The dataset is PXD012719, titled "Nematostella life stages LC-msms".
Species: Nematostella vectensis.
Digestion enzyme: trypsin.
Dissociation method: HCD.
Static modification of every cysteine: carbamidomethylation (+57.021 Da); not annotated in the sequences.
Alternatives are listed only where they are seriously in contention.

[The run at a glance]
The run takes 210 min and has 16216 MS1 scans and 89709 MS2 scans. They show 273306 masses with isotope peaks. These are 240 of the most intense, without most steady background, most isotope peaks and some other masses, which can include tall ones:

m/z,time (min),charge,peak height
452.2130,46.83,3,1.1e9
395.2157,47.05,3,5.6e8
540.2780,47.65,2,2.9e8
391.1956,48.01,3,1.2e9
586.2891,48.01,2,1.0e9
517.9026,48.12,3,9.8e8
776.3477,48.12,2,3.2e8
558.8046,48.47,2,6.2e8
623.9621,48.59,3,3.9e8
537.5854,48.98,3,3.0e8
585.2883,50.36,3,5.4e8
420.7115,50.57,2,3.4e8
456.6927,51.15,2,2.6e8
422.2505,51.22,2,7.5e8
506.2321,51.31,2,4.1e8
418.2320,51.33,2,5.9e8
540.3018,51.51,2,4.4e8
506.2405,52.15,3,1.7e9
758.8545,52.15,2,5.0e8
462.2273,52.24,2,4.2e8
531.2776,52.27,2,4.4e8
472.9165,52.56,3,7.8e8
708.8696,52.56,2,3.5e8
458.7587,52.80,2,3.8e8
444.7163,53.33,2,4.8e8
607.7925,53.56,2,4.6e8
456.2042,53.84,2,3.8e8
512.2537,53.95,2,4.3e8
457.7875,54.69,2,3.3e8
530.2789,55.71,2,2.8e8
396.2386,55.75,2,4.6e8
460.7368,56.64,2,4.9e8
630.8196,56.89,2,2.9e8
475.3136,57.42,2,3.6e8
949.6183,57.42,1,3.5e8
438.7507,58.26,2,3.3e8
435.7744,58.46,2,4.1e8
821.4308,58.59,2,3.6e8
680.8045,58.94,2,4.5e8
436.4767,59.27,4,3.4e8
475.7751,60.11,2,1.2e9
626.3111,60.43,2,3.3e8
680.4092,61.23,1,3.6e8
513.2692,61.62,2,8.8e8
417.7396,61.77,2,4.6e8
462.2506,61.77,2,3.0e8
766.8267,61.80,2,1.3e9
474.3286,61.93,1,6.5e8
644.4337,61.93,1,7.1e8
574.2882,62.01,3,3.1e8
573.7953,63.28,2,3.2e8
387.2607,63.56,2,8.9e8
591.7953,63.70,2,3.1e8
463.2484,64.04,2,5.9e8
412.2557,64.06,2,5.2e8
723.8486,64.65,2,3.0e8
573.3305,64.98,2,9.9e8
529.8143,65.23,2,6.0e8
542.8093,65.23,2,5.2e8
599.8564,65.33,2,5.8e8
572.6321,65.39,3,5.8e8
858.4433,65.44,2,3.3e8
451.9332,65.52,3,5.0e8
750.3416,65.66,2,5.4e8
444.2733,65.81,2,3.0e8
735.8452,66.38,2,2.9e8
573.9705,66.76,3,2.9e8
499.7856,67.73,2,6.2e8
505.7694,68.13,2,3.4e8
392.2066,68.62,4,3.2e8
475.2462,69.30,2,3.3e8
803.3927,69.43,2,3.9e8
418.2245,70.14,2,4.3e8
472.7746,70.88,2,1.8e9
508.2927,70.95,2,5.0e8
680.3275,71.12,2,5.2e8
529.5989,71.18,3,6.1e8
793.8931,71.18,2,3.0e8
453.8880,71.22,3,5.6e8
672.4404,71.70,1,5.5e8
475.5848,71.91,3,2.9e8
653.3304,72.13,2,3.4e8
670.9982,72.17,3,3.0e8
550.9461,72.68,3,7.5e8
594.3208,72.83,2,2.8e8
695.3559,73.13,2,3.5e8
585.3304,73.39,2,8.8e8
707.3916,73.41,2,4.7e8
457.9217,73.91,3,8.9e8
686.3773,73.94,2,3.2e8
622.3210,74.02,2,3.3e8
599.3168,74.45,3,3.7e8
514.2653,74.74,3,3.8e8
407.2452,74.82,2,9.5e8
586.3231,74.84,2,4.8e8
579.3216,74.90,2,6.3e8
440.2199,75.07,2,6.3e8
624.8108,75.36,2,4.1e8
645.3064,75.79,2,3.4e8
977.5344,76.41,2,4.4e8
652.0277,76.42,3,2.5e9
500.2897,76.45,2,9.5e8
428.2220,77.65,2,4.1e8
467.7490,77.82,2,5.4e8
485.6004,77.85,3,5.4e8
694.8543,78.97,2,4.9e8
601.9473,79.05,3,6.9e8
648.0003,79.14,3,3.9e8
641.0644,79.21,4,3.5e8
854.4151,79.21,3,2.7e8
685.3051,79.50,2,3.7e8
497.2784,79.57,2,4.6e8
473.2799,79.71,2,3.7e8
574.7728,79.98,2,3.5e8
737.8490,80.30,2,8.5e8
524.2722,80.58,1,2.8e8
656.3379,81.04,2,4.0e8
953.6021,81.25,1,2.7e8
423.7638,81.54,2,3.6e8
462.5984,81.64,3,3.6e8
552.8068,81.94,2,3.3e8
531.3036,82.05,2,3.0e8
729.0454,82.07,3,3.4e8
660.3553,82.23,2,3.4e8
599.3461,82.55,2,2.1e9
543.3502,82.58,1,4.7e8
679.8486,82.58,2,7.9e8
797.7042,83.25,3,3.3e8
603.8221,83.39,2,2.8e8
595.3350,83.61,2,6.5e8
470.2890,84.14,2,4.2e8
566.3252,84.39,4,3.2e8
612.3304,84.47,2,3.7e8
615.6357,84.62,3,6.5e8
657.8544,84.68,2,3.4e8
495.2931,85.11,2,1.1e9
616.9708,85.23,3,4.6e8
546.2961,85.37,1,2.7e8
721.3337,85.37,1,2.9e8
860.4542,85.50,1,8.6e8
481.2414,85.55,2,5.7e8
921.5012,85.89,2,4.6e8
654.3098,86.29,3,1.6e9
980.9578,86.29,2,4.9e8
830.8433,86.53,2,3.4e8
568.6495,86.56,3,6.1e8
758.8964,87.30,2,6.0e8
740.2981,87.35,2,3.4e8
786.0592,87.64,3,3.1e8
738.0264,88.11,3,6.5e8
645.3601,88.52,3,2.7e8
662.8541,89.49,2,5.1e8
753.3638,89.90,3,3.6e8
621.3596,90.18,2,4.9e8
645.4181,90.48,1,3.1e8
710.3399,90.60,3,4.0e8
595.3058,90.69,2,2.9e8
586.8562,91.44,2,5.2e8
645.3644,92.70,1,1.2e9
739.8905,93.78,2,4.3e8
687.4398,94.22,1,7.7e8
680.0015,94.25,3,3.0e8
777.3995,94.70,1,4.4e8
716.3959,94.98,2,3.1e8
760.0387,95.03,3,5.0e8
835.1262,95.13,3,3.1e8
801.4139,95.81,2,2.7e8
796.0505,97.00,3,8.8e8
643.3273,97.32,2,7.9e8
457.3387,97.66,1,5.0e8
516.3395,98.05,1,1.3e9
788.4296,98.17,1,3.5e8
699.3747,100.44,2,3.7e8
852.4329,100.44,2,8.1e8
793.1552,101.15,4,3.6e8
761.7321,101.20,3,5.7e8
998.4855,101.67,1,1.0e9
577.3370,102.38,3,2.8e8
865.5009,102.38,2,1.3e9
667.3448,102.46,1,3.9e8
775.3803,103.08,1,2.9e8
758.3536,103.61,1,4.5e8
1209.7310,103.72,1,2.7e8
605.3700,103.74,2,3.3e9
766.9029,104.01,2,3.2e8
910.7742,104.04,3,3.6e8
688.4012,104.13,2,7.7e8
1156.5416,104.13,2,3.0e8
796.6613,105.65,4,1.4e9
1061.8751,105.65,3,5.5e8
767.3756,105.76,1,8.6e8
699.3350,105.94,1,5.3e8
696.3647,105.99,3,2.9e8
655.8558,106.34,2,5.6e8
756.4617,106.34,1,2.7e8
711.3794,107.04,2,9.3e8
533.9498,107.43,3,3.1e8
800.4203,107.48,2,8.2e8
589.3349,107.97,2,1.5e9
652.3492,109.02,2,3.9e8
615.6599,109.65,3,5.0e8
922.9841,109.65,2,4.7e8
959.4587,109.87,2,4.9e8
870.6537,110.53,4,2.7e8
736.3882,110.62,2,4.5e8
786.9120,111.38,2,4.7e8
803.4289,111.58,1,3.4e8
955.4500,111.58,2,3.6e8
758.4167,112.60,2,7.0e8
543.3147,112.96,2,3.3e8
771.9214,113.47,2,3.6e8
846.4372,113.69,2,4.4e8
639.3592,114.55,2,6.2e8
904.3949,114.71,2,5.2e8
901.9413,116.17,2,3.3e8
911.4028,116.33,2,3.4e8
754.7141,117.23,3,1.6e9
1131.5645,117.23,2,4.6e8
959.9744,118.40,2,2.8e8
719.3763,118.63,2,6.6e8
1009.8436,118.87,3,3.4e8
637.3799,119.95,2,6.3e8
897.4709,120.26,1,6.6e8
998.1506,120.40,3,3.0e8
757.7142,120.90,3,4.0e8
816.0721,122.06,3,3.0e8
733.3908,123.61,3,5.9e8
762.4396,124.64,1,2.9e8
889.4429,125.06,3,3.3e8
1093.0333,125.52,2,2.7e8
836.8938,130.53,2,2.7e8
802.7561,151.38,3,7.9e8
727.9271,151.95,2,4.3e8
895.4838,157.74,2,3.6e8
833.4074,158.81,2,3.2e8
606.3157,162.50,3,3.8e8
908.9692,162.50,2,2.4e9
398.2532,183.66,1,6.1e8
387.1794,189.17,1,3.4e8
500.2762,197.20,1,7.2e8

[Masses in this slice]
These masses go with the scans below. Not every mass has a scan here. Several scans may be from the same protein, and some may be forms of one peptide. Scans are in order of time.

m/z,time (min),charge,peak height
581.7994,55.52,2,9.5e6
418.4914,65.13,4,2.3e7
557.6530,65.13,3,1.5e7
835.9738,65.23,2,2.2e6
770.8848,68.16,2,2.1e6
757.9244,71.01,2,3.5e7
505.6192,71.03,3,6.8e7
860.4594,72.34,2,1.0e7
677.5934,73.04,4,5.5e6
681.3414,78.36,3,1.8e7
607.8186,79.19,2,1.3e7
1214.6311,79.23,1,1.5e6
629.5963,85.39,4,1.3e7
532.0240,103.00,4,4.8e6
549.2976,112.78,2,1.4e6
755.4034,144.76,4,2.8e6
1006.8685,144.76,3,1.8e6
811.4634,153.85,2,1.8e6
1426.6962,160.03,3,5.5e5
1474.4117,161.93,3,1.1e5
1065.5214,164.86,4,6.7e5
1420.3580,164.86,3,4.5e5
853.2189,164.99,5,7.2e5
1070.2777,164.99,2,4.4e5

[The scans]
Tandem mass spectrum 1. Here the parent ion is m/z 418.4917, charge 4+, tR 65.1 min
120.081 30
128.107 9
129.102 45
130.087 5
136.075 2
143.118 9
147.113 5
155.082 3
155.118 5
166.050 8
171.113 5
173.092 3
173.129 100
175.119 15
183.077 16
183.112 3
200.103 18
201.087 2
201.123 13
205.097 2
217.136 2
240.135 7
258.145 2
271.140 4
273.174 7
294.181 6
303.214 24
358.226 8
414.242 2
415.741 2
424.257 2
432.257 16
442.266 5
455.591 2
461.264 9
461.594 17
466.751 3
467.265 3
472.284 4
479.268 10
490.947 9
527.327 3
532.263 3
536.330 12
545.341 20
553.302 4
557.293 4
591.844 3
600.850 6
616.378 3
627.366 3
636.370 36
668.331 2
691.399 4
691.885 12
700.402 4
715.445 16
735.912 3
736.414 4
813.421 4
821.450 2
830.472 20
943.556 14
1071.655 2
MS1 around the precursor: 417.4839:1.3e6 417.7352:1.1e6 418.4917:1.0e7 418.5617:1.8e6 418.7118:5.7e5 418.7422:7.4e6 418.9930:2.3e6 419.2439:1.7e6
Matches:
- TVAQAEKLDGLLEKR: 0.99
From: Adenylate kinase (NEMVEDRAFT_v1g140375, A7T0G9)
Matched peaks: internal VA-CO 143.12, internal VA 171.11, internal AE-CO 173.09, a2 173.13, y1 175.12, internal AE-H2O 183.08, b2-H2O 183.11, internal AQ 200.10, internal AE 201.09, b2 201.12, internal EK-H2O 240.14, internal EK 258.15, internal AQA 271.14, y4++ 273.17, y2 303.21, y6++ 358.23, y7++ 415.74, y3 432.26, internal AEKL 442.27, y12+++ 467.27, y8++ 472.28, y13+++ 490.95, y4-H2O 527.33, y9++ 536.33, y4 545.34, y10-H2O++ 591.84, y10++ 600.85, y11-H2O++ 627.37, y11++ 636.37, y12-H2O++ 691.40, y12-NH3++ 691.89, y12++ 700.40, y6 715.45, y13++ 735.91, y13++ 13C 736.41, y7 830.47, y8 943.56, y9 1071.66

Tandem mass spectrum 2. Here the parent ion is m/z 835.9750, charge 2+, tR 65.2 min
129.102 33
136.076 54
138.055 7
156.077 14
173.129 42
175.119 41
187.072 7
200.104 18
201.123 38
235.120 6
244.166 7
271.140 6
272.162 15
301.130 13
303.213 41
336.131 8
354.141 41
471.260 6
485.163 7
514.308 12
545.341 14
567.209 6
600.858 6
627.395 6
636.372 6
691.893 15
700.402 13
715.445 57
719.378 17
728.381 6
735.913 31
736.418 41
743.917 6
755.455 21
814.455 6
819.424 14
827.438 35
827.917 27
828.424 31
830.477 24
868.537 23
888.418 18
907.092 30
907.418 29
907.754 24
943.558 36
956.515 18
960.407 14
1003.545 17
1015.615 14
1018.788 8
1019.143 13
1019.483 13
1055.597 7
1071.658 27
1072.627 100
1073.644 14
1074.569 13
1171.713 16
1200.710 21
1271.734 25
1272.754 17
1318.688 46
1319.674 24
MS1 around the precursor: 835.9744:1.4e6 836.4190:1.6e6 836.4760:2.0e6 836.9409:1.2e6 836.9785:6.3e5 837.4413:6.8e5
The same neutral mass as scan 1, at another charge and at about the same time. Recurring here: scan 1's y6, y7, y8, y9, y10++, y11++, y12++ and y13++.
Matches:
- TVAQAEKLDGLLEKR: 0.99
From: Adenylate kinase (NEMVEDRAFT_v1g140375, A7T0G9)
Matched peaks: a2 173.13, y1 175.12, b2 201.12, a3 244.17, internal AQA 271.14, b3 272.16, y2 303.21, b5 471.26, y4 545.34, y10++ 600.86, y11++ 636.37, y12-NH3++ 691.89, y12++ 700.40, y6 715.45, b7 728.38, y13++ 735.91, y13++ 13C 736.42, y7 830.48, y8 943.56, b9 956.52, y9 1071.66, y10 1200.71, y11 1271.73

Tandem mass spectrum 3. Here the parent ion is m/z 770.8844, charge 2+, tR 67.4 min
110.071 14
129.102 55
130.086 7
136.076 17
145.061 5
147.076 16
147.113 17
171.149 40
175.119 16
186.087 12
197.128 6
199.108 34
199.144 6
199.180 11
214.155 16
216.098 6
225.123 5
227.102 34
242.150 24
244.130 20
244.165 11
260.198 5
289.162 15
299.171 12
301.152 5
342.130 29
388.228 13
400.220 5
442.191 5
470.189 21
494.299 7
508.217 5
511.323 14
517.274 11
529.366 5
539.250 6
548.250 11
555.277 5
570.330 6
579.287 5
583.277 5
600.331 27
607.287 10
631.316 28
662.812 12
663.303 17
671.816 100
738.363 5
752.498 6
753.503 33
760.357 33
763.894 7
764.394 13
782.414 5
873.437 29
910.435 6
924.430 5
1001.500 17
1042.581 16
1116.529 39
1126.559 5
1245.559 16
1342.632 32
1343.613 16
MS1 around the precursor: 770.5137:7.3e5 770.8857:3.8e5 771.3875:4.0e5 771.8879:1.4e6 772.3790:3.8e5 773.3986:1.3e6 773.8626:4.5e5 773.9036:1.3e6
Matches:
- VVPEDQLENEVNR: 0.99
From: Enoyl-CoA hydratase domain-containing protein 3, mitochondrial (NEMVEDRAFT_v1g174800, A7SVJ4)
Matched peaks: a2 171.15, y1 175.12, internal VP 197.13, internal PE-CO 199.11, b2 199.14, internal QL-CO 214.16, internal PE 227.10, internal QL 242.15, y2 289.16, internal PED 342.13, y3 388.23, internal PEDQ 470.19, y4 517.27, y5 631.32, y11-H2O++ 662.81, y11-NH3++ 663.30, y11++ 671.82, y6 760.36, y7 873.44, y8 1001.50, y9 1116.53, y10 1245.56, y11 1342.63

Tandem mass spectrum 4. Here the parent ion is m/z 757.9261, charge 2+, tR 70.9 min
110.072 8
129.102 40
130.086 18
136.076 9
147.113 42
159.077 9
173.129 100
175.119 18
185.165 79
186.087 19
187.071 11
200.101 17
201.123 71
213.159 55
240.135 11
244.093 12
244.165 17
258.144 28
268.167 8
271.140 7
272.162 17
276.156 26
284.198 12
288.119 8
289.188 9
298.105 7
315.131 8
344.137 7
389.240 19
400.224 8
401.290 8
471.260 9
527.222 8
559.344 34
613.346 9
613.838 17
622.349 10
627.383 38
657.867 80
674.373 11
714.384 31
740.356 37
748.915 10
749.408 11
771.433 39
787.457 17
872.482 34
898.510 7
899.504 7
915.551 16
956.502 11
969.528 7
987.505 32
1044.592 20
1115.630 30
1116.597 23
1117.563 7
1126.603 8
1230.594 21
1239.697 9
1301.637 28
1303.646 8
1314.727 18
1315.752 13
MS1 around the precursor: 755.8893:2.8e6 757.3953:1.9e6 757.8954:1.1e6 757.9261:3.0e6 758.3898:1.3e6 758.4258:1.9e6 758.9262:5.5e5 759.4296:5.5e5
Compared with scan 2, the neutral mass is about 156.10 Da lighter. Shared peaks include scan 2's b2, b3, b5 and b9. Moved by the same mass: scan 2's y2 to 147.11 (y1 here), y4 to 389.24 (y3 here), y6 to 559.34 (y5 here), y7 to 674.37 (y6 here), y8 to 787.46 (y7 here).
Matches:
- TVAQAEKLDGLLEK: 0.99
From: Adenylate kinase (NEMVEDRAFT_v1g140375, A7T0G9)
Matched peaks: y1-H2O 129.10, y1-NH3 130.09, y1 147.11, a2 173.13, b2 201.12, a3 244.17, y2-H2O 258.14, internal AQA 271.14, b3 272.16, y2 276.16, internal GLL 284.20, y3 389.24, b4 400.22, b5 471.26, y5 559.34, y11-H2O++ 613.35, y11-NH3++ 613.84, y11++ 622.35, y12++ 657.87, y6 674.37, precursor-H2O++ 748.92, precursor-NH3++ 749.41, y7 787.46, y8 915.55, b9 956.50, y9 1044.59, y10 1115.63, b11 1126.60, b12 1239.70, y12 1314.73

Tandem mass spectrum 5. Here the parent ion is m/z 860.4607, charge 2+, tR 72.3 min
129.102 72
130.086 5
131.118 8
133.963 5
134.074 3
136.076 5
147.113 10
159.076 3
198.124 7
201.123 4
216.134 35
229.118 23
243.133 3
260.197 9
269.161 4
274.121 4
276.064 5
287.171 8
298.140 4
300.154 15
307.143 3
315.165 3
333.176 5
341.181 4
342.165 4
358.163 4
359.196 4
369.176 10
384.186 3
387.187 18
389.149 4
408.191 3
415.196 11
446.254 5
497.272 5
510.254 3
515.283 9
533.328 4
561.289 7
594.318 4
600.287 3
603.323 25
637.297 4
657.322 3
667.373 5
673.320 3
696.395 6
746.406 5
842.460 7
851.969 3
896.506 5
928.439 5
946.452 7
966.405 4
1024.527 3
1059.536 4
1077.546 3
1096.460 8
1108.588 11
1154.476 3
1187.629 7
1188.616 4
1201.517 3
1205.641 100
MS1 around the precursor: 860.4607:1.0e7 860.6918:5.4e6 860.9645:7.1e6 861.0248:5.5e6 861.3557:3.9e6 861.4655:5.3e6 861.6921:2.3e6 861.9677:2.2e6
Matches:
- IDASKPPDTVYSSVLK: 0.99
From: Adenylate kinase (NEMVEDRAFT_v1g140375, A7T0G9)
Matched peaks: y1-H2O 129.10, y1-NH3 130.09, immonium Y 136.08, y1 147.11, internal AS 159.08, internal SK-H2O 198.12, a2 201.12, internal SK 216.13, b2 229.12, y2 260.20, internal ASK-H2O 269.16, internal ASK 287.17, b3 300.15, b4-H2O 369.18, b4 387.19, b5-H2O 497.27, internal PPDTV 510.25, b5 515.28, y5 533.33, y11++ 603.32, y12++ 667.37, internal PPDTVY 673.32, y6 696.40, y14++ 746.41, y8 896.51, b10 1024.53, y10 1108.59, y11-H2O 1187.63, y11-NH3 1188.62, y11 1205.64

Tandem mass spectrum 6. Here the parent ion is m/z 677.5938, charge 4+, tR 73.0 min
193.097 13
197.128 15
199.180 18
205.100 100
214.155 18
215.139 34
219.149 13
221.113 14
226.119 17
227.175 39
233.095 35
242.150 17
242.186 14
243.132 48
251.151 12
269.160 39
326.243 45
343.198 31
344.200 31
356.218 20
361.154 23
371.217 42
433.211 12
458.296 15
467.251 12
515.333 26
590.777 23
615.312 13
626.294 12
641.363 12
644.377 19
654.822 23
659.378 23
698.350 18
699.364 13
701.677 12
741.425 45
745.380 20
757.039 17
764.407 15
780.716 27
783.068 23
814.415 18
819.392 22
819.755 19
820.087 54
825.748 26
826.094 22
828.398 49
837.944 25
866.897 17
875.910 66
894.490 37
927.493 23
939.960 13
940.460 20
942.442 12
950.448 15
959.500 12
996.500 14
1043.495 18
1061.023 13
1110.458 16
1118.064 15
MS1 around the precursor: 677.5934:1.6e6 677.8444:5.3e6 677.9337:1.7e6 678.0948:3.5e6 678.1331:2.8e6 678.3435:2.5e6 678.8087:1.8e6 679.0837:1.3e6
Matches:
- TMQLLEIKPTEDKHTNPNQGYHL: 0.99
From: Phenylalanine--tRNA ligase beta subunit (NEMVEDRAFT_v1g188942, A7SEN4)
Matched peaks: a2 205.10, b2 233.10, y2-H2O 251.15, y2 269.16, internal LLE 356.22, b3 361.15, y10++ 590.78, y11++ 654.82, b6-H2O 698.35, y19+++ 745.38, b13++ 764.41, y20+++ 783.07, y21+++ 825.75, y7 828.40, y15-H2O++ 866.90, y15++ 875.91, y16++ 939.96, y16++ 13C 940.46, y8 942.44, y17++ 996.50, y9 1043.50, y18++ 1061.02

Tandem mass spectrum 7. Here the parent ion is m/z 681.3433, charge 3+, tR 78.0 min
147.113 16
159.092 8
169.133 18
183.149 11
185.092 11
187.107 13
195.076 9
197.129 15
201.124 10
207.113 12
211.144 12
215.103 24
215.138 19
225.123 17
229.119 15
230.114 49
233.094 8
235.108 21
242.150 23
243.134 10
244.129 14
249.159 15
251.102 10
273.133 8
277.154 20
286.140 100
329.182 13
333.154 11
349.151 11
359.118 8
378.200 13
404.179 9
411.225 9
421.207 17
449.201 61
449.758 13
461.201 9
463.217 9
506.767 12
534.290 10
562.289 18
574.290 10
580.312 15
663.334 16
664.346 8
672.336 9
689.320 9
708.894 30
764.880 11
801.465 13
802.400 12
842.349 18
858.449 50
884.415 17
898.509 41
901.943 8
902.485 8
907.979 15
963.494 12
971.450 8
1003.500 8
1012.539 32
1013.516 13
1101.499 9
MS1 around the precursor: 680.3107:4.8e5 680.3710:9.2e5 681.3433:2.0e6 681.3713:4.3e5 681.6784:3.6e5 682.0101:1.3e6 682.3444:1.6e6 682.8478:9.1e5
Matches:
- LQAYHSQTTPLIDYYTK: 0.90
From: Adenylate kinase (NEMVEDRAFT_v1g140375, A7T0G9)
Matched peaks: y1 147.11, b2-NH3 225.12, b2 242.15, y3 411.23, y8++ 506.77, y4 574.29, y11-NH3++ 663.33, y5 689.32, y6 802.40, y8 1012.54

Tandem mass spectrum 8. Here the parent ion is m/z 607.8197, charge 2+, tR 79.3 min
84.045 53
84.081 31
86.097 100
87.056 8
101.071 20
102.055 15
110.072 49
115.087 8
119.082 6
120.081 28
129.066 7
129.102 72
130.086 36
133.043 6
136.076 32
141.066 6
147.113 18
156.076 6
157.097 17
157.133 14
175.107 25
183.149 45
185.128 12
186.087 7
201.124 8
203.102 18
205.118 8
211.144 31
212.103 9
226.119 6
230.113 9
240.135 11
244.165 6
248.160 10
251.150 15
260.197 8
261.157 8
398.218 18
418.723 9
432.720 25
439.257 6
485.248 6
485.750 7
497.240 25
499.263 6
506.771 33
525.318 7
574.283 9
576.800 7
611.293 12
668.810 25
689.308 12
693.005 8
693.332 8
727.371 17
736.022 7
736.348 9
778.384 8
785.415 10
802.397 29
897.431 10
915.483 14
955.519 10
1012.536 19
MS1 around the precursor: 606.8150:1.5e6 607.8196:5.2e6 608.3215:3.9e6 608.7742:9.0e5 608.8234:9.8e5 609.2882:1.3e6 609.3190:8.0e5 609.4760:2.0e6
Compared with scan 7, this peptide measures about 827.38 Da lighter. Shared peaks include that scan's y1, y4, y5, y6, y8 and y8++.
Matches:
- TTPLIDYYTK: 0.99
From: Adenylate kinase (NEMVEDRAFT_v1g140375, A7T0G9)
Matched peaks: immonium K-NH3 84.08, immonium L/I 86.10, y1-H2O 129.10, y1-NH3 130.09, immonium Y 136.08, y1 147.11, a2 175.11, b2 203.10, y2 248.16, internal PLID 439.26, y8++ 506.77, y4 574.28, y5 689.31, y6 802.40, y7 915.48, y8 1012.54

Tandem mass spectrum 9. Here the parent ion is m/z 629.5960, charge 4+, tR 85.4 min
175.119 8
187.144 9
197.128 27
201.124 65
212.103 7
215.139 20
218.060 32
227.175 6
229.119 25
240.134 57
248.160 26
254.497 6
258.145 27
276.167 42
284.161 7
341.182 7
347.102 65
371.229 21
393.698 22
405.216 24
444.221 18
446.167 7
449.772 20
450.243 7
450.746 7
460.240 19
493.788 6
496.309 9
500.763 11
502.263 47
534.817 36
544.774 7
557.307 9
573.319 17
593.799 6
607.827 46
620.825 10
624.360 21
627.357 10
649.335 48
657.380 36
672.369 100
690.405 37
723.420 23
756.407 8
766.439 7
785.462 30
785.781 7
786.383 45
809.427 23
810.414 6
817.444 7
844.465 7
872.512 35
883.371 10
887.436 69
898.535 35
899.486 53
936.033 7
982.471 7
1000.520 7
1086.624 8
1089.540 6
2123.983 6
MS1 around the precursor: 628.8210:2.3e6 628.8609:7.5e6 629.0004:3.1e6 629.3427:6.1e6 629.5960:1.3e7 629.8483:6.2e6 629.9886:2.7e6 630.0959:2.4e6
Matches:
- CGEVVVNGRPVGIVGVLHPDVVSR isolated at M+1: 0.85
- anything else: 0.15
From: Phenylalanine--tRNA ligase beta subunit (NEMVEDRAFT_v1g188942, A7SEN4)
Matched peaks: y1 175.12, b2 218.06, b3 347.10, y7++ 405.22, b4 446.17, y5-H2O 557.31, y18+++ 624.36, y19+++ 657.38, y6 672.37, y20+++ 690.41, y21+++ 723.42, y22+++ 766.44, y7 809.43, b17-H2O++ 844.47, y18++ 936.03

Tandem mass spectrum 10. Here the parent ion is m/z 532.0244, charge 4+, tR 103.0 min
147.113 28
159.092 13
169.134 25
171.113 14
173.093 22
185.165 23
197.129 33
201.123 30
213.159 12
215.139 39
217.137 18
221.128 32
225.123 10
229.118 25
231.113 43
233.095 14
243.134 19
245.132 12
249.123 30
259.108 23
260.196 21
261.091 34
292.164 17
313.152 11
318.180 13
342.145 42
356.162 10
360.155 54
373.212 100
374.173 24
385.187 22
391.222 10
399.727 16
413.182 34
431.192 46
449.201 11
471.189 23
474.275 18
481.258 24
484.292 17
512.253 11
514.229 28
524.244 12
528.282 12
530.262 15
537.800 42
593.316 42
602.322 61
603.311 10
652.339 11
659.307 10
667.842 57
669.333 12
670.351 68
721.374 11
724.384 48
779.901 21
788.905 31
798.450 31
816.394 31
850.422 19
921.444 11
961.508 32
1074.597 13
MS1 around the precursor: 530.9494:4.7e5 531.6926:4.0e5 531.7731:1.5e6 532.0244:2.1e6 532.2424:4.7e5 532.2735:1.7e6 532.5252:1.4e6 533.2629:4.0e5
Matches:
- EFTAVELMELYKGESHLK isolated at M+1: 0.99
From: Phenylalanine--tRNA ligase beta subunit (NEMVEDRAFT_v1g188942, A7SEN4)
Matched peaks: y1 147.11, internal AV 171.11, internal TA 173.09, internal VE-CO 201.12, internal EL-CO 215.14, internal LM-CO 217.14, internal EL-H2O 225.12, internal VE 229.12, internal ME-CO 233.10, internal EL 243.13, internal LM 245.13, a2 249.12, b2-H2O 259.11, y2 260.20, internal ME 261.09, internal YK 292.16, internal ELM-H2O 356.16, b3-H2O 360.16, internal ELM 374.17, y7++ 399.73, b4-H2O 431.19, b4 449.20, y8++ 481.26, y4 484.29, b5-H2O 530.26, y9++ 537.80, y10-H2O++ 593.32, y10++ 602.32, y6-H2O 652.34, b6-H2O 659.31, y11++ 667.84, y6 670.35, y12++ 724.38, y13-H2O++ 779.90, y13++ 788.91, y7 798.45, b8 921.44, y8 961.51, y9 1074.60

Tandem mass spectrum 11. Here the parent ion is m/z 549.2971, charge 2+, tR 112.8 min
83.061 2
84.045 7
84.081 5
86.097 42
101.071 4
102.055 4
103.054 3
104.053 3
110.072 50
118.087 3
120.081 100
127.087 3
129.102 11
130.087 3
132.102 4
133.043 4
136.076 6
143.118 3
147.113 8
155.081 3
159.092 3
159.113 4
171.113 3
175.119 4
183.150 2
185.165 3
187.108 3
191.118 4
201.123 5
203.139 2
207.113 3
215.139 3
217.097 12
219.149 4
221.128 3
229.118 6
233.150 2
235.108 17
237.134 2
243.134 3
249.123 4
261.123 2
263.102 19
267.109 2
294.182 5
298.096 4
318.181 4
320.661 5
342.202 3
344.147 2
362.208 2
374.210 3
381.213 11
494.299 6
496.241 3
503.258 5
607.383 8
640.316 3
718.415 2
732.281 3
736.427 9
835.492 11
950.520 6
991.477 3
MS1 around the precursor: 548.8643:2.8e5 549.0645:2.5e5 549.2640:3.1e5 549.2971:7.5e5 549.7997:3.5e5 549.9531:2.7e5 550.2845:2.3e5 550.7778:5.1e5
Matches:
- DFVELIYAK: 0.50
- DVFELIYAK: 0.25
- anything else: 0.25
Matched peaks under the best match: immonium E-H2O 84.05, immonium K-NH3 84.08, immonium L/I 86.10, immonium E 102.06, immonium F 120.08, y1-H2O 129.10, y1-NH3 130.09, immonium Y 136.08, y1 147.11, y2-NH3 201.12, internal EL-CO 215.14, internal VE 229.12, a2 235.11, internal EL 243.13, b2 263.10, internal VEL 342.20, y3 381.21, y4 494.30, y5 607.38, y6-H2O 718.42, y6 736.43, y7 835.49
Likely also present: HCSFAEVVHEFGHVIGFFHEQAR (5+, m/z 548.86): y1 175.12, b2 298.10, y4 503.26, y5 640.32, b6 732.28, y8 991.48

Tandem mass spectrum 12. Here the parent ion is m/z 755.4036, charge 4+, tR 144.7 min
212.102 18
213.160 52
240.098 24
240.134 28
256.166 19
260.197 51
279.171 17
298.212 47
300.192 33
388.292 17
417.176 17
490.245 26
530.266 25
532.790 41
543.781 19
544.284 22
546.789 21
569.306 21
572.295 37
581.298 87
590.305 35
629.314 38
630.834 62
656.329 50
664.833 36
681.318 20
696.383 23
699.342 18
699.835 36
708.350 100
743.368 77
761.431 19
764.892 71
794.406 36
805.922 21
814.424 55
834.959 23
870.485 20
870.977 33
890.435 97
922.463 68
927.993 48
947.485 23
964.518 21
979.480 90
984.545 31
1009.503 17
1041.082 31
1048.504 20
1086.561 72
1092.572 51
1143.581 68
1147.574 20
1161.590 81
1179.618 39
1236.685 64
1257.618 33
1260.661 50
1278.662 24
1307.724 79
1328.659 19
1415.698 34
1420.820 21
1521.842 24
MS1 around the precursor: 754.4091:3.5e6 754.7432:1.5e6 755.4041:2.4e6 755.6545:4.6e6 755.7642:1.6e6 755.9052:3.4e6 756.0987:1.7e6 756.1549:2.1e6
Matches:
- SDLLHDLQGISVIVLSANGPVFSSGHDLK: 0.99
From: Enoyl-CoA hydratase domain-containing protein 3, mitochondrial (NEMVEDRAFT_v1g174800, A7SVJ4)
Matched peaks: internal VI 213.16, y2 260.20, internal ISV 300.19, b9++ 490.25, y10++ 543.78, y10++ 13C 544.28, b10++ 546.79, y5 569.31, y11++ 572.30, b11-H2O++ 581.30, b11++ 590.31, y12++ 629.31, b12-H2O++ 630.83, y6 656.33, y13++ 664.83, b6 681.32, b13++ 696.38, y14-H2O++ 699.34, y14-NH3++ 699.84, y14++ 708.35, y7 743.37, y15++ 764.89, b7 794.41, y16-NH3++ 805.92, y16++ 814.42, y17++ 870.98, y8 890.44, b8 922.46, b9 979.48, y10 1086.56, b10 1092.57, y11 1143.58, b11-H2O 1161.59, y12 1257.62, b12-H2O 1260.66, b12 1278.66, y13 1328.66, y14 1415.70

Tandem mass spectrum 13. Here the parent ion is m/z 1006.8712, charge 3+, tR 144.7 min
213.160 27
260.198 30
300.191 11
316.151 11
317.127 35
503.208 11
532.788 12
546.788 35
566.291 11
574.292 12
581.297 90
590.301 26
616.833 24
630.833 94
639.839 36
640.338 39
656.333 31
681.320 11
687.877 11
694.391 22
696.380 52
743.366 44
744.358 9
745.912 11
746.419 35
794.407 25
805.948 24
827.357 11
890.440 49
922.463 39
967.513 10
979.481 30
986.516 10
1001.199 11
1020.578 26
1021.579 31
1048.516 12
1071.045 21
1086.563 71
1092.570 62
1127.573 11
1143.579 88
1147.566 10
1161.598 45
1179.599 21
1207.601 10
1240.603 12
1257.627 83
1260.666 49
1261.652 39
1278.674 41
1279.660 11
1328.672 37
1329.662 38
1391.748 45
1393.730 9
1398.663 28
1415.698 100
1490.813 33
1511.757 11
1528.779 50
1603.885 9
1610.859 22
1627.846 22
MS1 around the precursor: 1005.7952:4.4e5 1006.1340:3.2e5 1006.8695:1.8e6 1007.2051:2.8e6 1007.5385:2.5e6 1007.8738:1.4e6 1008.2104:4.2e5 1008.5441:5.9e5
The same neutral mass as scan 12, in a different charge state and at about the same time. The peaks in common include that scan's y6, y7, y8, y10, y11, y12, y13 and y14.
Matches:
- SDLLHDLQGISVIVLSANGPVFSSGHDLK: 0.99
From: Enoyl-CoA hydratase domain-containing protein 3, mitochondrial (NEMVEDRAFT_v1g174800, A7SVJ4)
Matched peaks: internal VI 213.16, y2 260.20, internal ISV 300.19, b3 316.15, b10++ 546.79, b5 566.29, b11-H2O++ 581.30, b11++ 590.30, b12-H2O++ 630.83, b12++ 639.84, b12++ 13C 640.34, y6 656.33, b6 681.32, b13-NH3++ 687.88, b13++ 696.38, y7 743.37, b14++ 745.91, b7 794.41, y8 890.44, b8 922.46, b9 979.48, precursor-NH3+++ 1001.20, y20++ 1020.58, y10 1086.56, b10 1092.57, y11 1143.58, b11-H2O 1161.60, b11 1179.60, y12-NH3 1240.60, y12 1257.63, b12-H2O 1260.67, b12-NH3 1261.65, b12 1278.67, y13 1328.67, b13 1391.75, y14-NH3 1398.66, y14 1415.70, b14 1490.81, y15-NH3 1511.76, y15 1528.78, b15 1603.89, y16 1627.85

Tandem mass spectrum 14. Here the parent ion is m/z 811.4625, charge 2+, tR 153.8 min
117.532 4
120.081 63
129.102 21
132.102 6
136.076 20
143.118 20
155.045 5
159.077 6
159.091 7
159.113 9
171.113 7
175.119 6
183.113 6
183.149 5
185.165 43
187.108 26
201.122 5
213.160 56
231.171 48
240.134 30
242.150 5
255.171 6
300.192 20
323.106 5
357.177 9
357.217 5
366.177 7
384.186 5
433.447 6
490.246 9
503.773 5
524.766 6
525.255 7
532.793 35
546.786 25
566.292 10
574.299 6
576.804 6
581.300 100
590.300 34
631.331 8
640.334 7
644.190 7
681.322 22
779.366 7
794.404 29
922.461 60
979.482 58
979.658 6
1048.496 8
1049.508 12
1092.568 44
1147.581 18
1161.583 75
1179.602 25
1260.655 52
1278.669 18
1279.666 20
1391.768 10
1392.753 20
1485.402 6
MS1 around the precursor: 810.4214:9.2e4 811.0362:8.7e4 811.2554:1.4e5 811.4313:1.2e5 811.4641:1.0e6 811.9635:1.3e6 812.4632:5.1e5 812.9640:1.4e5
Against scan 12, the neutral mass is about 1396.67 Da lighter. The peaks in common include scan 12's b7, b8, b9, b9++, b10, b10++, b11++ and b12.
Matches:
- SDLLHDLQGISVIVL: 0.98
From: Enoyl-CoA hydratase domain-containing protein 3, mitochondrial (NEMVEDRAFT_v1g174800, A7SVJ4)
Matched peaks: y1 132.10, internal GI-CO 143.12, internal SV-CO 159.11, internal GI 171.11, internal IS-H2O 183.11, internal SV 187.11, internal IS 201.12, y2-H2O 213.16, y2 231.17, internal LQ 242.15, internal ISV 300.19, internal DLQ 357.18, internal LHD 366.18, b9++ 490.25, b10++ 546.79, b5 566.29, b11-H2O++ 581.30, b11++ 590.30, b12-NH3++ 631.33, b6 681.32, b7 794.40, b8 922.46, b9 979.48, b10 1092.57, b11-H2O 1161.58, b11 1179.60, b12-H2O 1260.66, b12 1278.67, b12 13C 1279.67, b13 1391.77

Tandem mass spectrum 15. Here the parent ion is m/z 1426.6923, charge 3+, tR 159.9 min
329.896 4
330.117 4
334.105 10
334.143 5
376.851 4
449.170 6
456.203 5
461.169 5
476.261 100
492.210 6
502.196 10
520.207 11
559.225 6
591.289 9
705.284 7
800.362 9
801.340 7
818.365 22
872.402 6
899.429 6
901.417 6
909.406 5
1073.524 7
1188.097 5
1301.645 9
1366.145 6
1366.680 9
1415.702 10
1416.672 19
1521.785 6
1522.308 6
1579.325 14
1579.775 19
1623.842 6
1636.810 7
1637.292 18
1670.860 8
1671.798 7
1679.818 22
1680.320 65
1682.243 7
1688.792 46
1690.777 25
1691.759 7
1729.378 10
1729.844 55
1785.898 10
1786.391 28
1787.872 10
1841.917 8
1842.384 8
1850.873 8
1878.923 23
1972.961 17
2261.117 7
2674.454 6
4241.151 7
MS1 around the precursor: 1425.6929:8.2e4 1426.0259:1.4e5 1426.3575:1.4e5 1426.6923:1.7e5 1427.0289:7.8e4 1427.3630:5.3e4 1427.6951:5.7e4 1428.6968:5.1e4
Matches:
- SVM[+15.9949]DAGQLVSDDLVVELIDDN[+0.9840]LTKPECQNGWLLDGFPR isolated at M+2: 0.85
- anything else: 0.15
From: Adenylate kinase (NEMVEDRAFT_v1g140375, A7T0G9)
Matched peaks: internal M[+15.9949]DA 334.11, b3 334.14, b4 449.17, y4 476.26, a5 492.21, b5-H2O 502.20, b5 520.21, b6-H2O 559.23, y5 591.29, b7 705.28, b8-H2O 800.36, b8-NH3 801.34, b8 818.37, b9-H2O 899.43, y18++ 1073.52, y22++ 1301.65, y23++ 1366.15, y24++ 1415.70, y26++ 1521.79, y28++ 1636.81, b30++ 1637.29, y29-NH3++ 1671.80, y29++ 1680.32, y14 1688.79, y30++ 1729.84, y31++ 1786.39, b17 1787.87, y32-NH3++ 1841.92, y33++ 1878.92

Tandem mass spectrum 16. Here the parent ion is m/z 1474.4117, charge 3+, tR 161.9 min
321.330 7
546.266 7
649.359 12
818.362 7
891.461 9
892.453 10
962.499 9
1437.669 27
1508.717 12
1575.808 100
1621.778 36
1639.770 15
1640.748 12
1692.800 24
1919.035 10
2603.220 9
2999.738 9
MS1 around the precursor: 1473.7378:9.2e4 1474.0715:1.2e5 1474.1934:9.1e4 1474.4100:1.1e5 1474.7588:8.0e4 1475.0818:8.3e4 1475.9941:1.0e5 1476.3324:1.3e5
Matches:
- ADVLHGCDIIEDVAIAYGFNNIVETIPSTNTIANQFQLNK isolated at M+3: 0.55
- anything else: 0.45
From: Phenylalanine--tRNA ligase beta subunit (NEMVEDRAFT_v1g188942, A7SEN4), if the peptide is right
Matched peaks: y5 649.36, y7 891.46, y8 962.50, b13 1437.67, b14 1508.72, y14 1575.81, b15 1621.78, b16 1692.80

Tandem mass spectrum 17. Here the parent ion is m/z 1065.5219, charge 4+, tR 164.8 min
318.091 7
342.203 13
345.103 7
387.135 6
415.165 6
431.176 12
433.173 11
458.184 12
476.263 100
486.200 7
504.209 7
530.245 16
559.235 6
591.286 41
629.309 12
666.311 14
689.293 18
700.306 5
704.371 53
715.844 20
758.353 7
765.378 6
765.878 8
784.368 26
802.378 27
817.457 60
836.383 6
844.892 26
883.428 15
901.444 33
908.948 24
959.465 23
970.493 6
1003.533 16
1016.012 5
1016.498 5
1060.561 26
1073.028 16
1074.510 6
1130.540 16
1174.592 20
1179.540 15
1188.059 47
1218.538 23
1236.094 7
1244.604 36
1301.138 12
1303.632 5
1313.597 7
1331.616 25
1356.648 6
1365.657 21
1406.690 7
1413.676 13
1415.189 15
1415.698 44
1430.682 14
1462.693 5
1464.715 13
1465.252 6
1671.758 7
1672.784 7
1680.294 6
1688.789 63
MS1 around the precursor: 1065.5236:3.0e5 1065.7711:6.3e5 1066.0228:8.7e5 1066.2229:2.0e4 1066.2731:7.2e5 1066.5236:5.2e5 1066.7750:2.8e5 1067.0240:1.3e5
Matches:
- SVMDAGQLVSDDLVVELIDDNLTKPECQNGWLLDGFPR: 0.99
From: Adenylate kinase (NEMVEDRAFT_v1g140375, A7T0G9)
Matched peaks: internal SDD 318.09, internal VEL 342.20, internal DDN 345.10, internal PEC 387.14, b4-H2O 415.17, internal SDDL 431.18, b4 433.17, y4 476.26, b5-H2O 486.20, b5 504.21, y5 591.29, b7 689.29, y6 704.37, b8-H2O 784.37, b8 802.38, y7 817.46, y14-NH3++ 836.38, y14++ 844.89, b9-H2O 883.43, b9 901.44, y15++ 908.95, y16++ 959.47, y8 1003.53, y17++ 1016.01, y9 1060.56, y18++ 1073.03, y19++ 1130.54, y10 1174.59, y20-NH3++ 1179.54, y20++ 1188.06, b12 1218.54, y21-NH3++ 1236.09, y21++ 1244.60, y22++ 1301.14, b13-H2O 1313.60, b13 1331.62, y23-H2O++ 1356.65, y23++ 1365.66, y24-NH3++ 1406.69, b14-NH3 1413.68, y24++ 1415.19, y24++ 13C 1415.70, b14 1430.68, y12 1462.69, y25++ 1464.72, y14-NH3 1671.76, y14 1688.79

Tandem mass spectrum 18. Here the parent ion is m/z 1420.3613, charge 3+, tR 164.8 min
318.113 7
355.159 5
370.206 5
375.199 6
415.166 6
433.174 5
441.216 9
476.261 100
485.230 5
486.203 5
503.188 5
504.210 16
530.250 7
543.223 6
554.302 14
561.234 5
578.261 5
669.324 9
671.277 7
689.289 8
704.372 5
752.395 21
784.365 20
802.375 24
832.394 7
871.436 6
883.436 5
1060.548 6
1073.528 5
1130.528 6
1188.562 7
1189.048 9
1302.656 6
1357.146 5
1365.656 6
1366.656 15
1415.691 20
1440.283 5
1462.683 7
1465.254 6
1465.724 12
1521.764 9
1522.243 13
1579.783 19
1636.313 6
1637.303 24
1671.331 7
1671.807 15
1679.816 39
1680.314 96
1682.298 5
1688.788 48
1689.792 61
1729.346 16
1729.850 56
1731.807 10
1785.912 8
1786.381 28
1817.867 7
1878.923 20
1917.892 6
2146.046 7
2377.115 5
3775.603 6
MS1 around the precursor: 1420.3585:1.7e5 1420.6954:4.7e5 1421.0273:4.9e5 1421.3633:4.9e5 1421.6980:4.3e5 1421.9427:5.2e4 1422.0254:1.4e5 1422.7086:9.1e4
Same neutral mass as scan 17, at another charge and at about the same time. Shared peaks include scan 17's b8, y4, y6, y9, y12, y14, y19++ and y23++.
Matches:
- SVMDAGQLVSDDLVVELIDDNLTKPECQNGWLLDGFPR: 0.90
From: Adenylate kinase (NEMVEDRAFT_v1g140375, A7T0G9)
Matched peaks: internal MDA 318.11, internal AGQL 370.21, b4-H2O 415.17, b4 433.17, y4 476.26, b5-H2O 486.20, b5 504.21, b6-H2O 543.22, b6 561.23, b7-H2O 671.28, b7 689.29, y6 704.37, b8-H2O 784.37, b8 802.38, b9-H2O 883.44, y9 1060.55, y19++ 1130.53, y11 1302.66, y23-NH3++ 1357.15, y23++ 1365.66, y12 1462.68, y28++ 1636.31, y29++ 1679.82, y29++ 13C 1680.31, y14 1688.79, y14 13C 1689.79, y30++ 1729.35, y30++ 13C 1729.85, y31++ 1785.91

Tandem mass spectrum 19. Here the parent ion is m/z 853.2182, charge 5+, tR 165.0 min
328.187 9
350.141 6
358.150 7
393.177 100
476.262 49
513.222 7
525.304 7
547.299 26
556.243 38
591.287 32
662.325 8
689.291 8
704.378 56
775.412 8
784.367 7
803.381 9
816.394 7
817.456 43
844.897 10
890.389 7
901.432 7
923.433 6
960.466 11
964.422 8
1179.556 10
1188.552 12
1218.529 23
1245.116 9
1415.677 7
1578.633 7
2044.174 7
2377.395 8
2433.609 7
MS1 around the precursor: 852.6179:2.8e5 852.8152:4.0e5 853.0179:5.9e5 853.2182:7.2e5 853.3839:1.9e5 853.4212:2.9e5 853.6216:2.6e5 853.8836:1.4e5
Matches:
- SVMDAGQLVSDDLVVELIDDN[+0.9840]LTKPECQNGWLLDGFPR isolated at M+2: 0.50
- SVMDAGQLVSDDLVVELIDDNLTKPECQN[+0.9840]GWLLDGFPR isolated at M+2: 0.35
- anything else: 0.15
From: Adenylate kinase (NEMVEDRAFT_v1g140375, A7T0G9)
Matched peaks under the best match: internal DLV 328.19, internal NGW 358.15, y4 476.26, y5 591.29, b7 689.29, y6 704.38, b8-H2O 784.37, y7 817.46, y14++ 844.90, b9 901.43, y20-H2O++ 1179.56, y20++ 1188.55, b12 1218.53, y24++ 1415.68

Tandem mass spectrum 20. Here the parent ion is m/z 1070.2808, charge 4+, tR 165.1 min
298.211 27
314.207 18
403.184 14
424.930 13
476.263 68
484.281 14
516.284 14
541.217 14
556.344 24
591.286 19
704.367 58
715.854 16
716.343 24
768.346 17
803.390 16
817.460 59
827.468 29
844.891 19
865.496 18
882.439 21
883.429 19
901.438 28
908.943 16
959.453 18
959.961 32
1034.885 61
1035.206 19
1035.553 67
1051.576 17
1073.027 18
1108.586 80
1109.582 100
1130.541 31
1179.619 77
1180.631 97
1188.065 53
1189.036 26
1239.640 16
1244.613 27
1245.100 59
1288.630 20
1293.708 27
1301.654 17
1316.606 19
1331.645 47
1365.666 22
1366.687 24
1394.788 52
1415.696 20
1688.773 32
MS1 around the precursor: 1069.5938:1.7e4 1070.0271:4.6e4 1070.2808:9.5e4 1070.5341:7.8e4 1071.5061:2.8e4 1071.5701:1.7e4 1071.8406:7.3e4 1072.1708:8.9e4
Matches:
- SVM[+15.9949]DAGQLVSDDLVVELIDDNLTKPECQNGWLLDGFPR isolated at M+3: 0.85
- anything else: 0.15
From: Adenylate kinase (NEMVEDRAFT_v1g140375, A7T0G9)
Matched peaks: y4 476.26, y5 591.29, y6 704.37, y7 817.46, y14++ 844.89, y15++ 908.94, y16++ 959.45, y16++ 13C 959.96, y18++ 1073.03, y19++ 1130.54, y20++ 1188.07, y21++ 1244.61, y23++ 1365.67, y14 1688.77

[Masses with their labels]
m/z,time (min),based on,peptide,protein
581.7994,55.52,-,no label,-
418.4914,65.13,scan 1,TVAQAEKLDGLLEKR,Adenylate kinase (A7T0G9)
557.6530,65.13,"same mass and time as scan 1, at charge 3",TVAQAEKLDGLLEKR,Adenylate kinase (A7T0G9)
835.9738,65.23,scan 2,TVAQAEKLDGLLEKR,Adenylate kinase (A7T0G9)
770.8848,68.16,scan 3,VVPEDQLENEVNR,"Enoyl-CoA hydratase domain-containing protein 3, mitochondrial (A7SVJ4)"
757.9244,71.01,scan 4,TVAQAEKLDGLLEK,Adenylate kinase (A7T0G9)
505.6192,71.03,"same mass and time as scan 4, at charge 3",TVAQAEKLDGLLEK,Adenylate kinase (A7T0G9)
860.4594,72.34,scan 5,IDASKPPDTVYSSVLK,Adenylate kinase (A7T0G9)
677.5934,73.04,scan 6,TMQLLEIKPTEDKHTNPNQGYHL,Phenylalanine--tRNA ligase beta subunit (A7SEN4)
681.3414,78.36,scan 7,LQAYHSQTTPLIDYYTK,Adenylate kinase (A7T0G9)
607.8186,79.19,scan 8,TTPLIDYYTK,Adenylate kinase (A7T0G9)
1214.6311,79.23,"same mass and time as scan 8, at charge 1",TTPLIDYYTK,Adenylate kinase (A7T0G9)
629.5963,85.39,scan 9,CGEVVVNGRPVGIVGVLHPDVVSR isolated at M+1,Phenylalanine--tRNA ligase beta subunit (A7SEN4)
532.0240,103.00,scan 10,EFTAVELMELYKGESHLK isolated at M+1,Phenylalanine--tRNA ligase beta subunit (A7SEN4)
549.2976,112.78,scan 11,DFVELIYAK (only a guess),-
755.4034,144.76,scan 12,SDLLHDLQGISVIVLSANGPVFSSGHDLK,"Enoyl-CoA hydratase domain-containing protein 3, mitochondrial (A7SVJ4)"
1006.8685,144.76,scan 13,SDLLHDLQGISVIVLSANGPVFSSGHDLK,"Enoyl-CoA hydratase domain-containing protein 3, mitochondrial (A7SVJ4)"
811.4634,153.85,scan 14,SDLLHDLQGISVIVL,"Enoyl-CoA hydratase domain-containing protein 3, mitochondrial (A7SVJ4)"
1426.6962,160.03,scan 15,SVM[+15.9949]DAGQLVSDDLVVELIDDN[+0.9840]LTKPECQNGWLLDGFPR isolated at M+2,Adenylate kinase (A7T0G9)
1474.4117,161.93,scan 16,ADVLHGCDIIEDVAIAYGFNNIVETIPSTNTIANQFQLNK isolated at M+3 (uncertain),"Phenylalanine--tRNA ligase beta subunit (A7SEN4), if the peptide is right"
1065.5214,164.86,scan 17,SVMDAGQLVSDDLVVELIDDNLTKPECQNGWLLDGFPR,Adenylate kinase (A7T0G9)
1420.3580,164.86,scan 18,SVMDAGQLVSDDLVVELIDDNLTKPECQNGWLLDGFPR,Adenylate kinase (A7T0G9)
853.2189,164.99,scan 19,SVMDAGQLVSDDLVVELIDDN[+0.9840]LTKPECQNGWLLDGFPR isolated at M+2 (uncertain),Adenylate kinase (A7T0G9)
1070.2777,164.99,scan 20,SVM[+15.9949]DAGQLVSDDLVVELIDDNLTKPECQNGWLLDGFPR isolated at M+3,Adenylate kinase (A7T0G9)

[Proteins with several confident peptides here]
- Scans 1, 2, 4, 5, 7, 8, 15, 17, 18, 19 and 20: 6 peptides of Adenylate kinase (NEMVEDRAFT_v1g140375, A7T0G9). These scans cover residues 64-116, 185-201 and 208-223 of its 236 residues.
- Scans 3, 12, 13 and 14: 3 peptides of Enoyl-CoA hydratase domain-containing protein 3, mitochondrial (NEMVEDRAFT_v1g174800, A7SVJ4). These scans cover residues 70-98 and 211-223 of its 293 residues.
- Scans 6, 9 and 10: 3 peptides of Phenylalanine--tRNA ligase beta subunit (NEMVEDRAFT_v1g188942, A7SEN4). These scans cover residues 184-201, 511-533 and 546-569 of its 587 residues. Scan 16 may belong here too.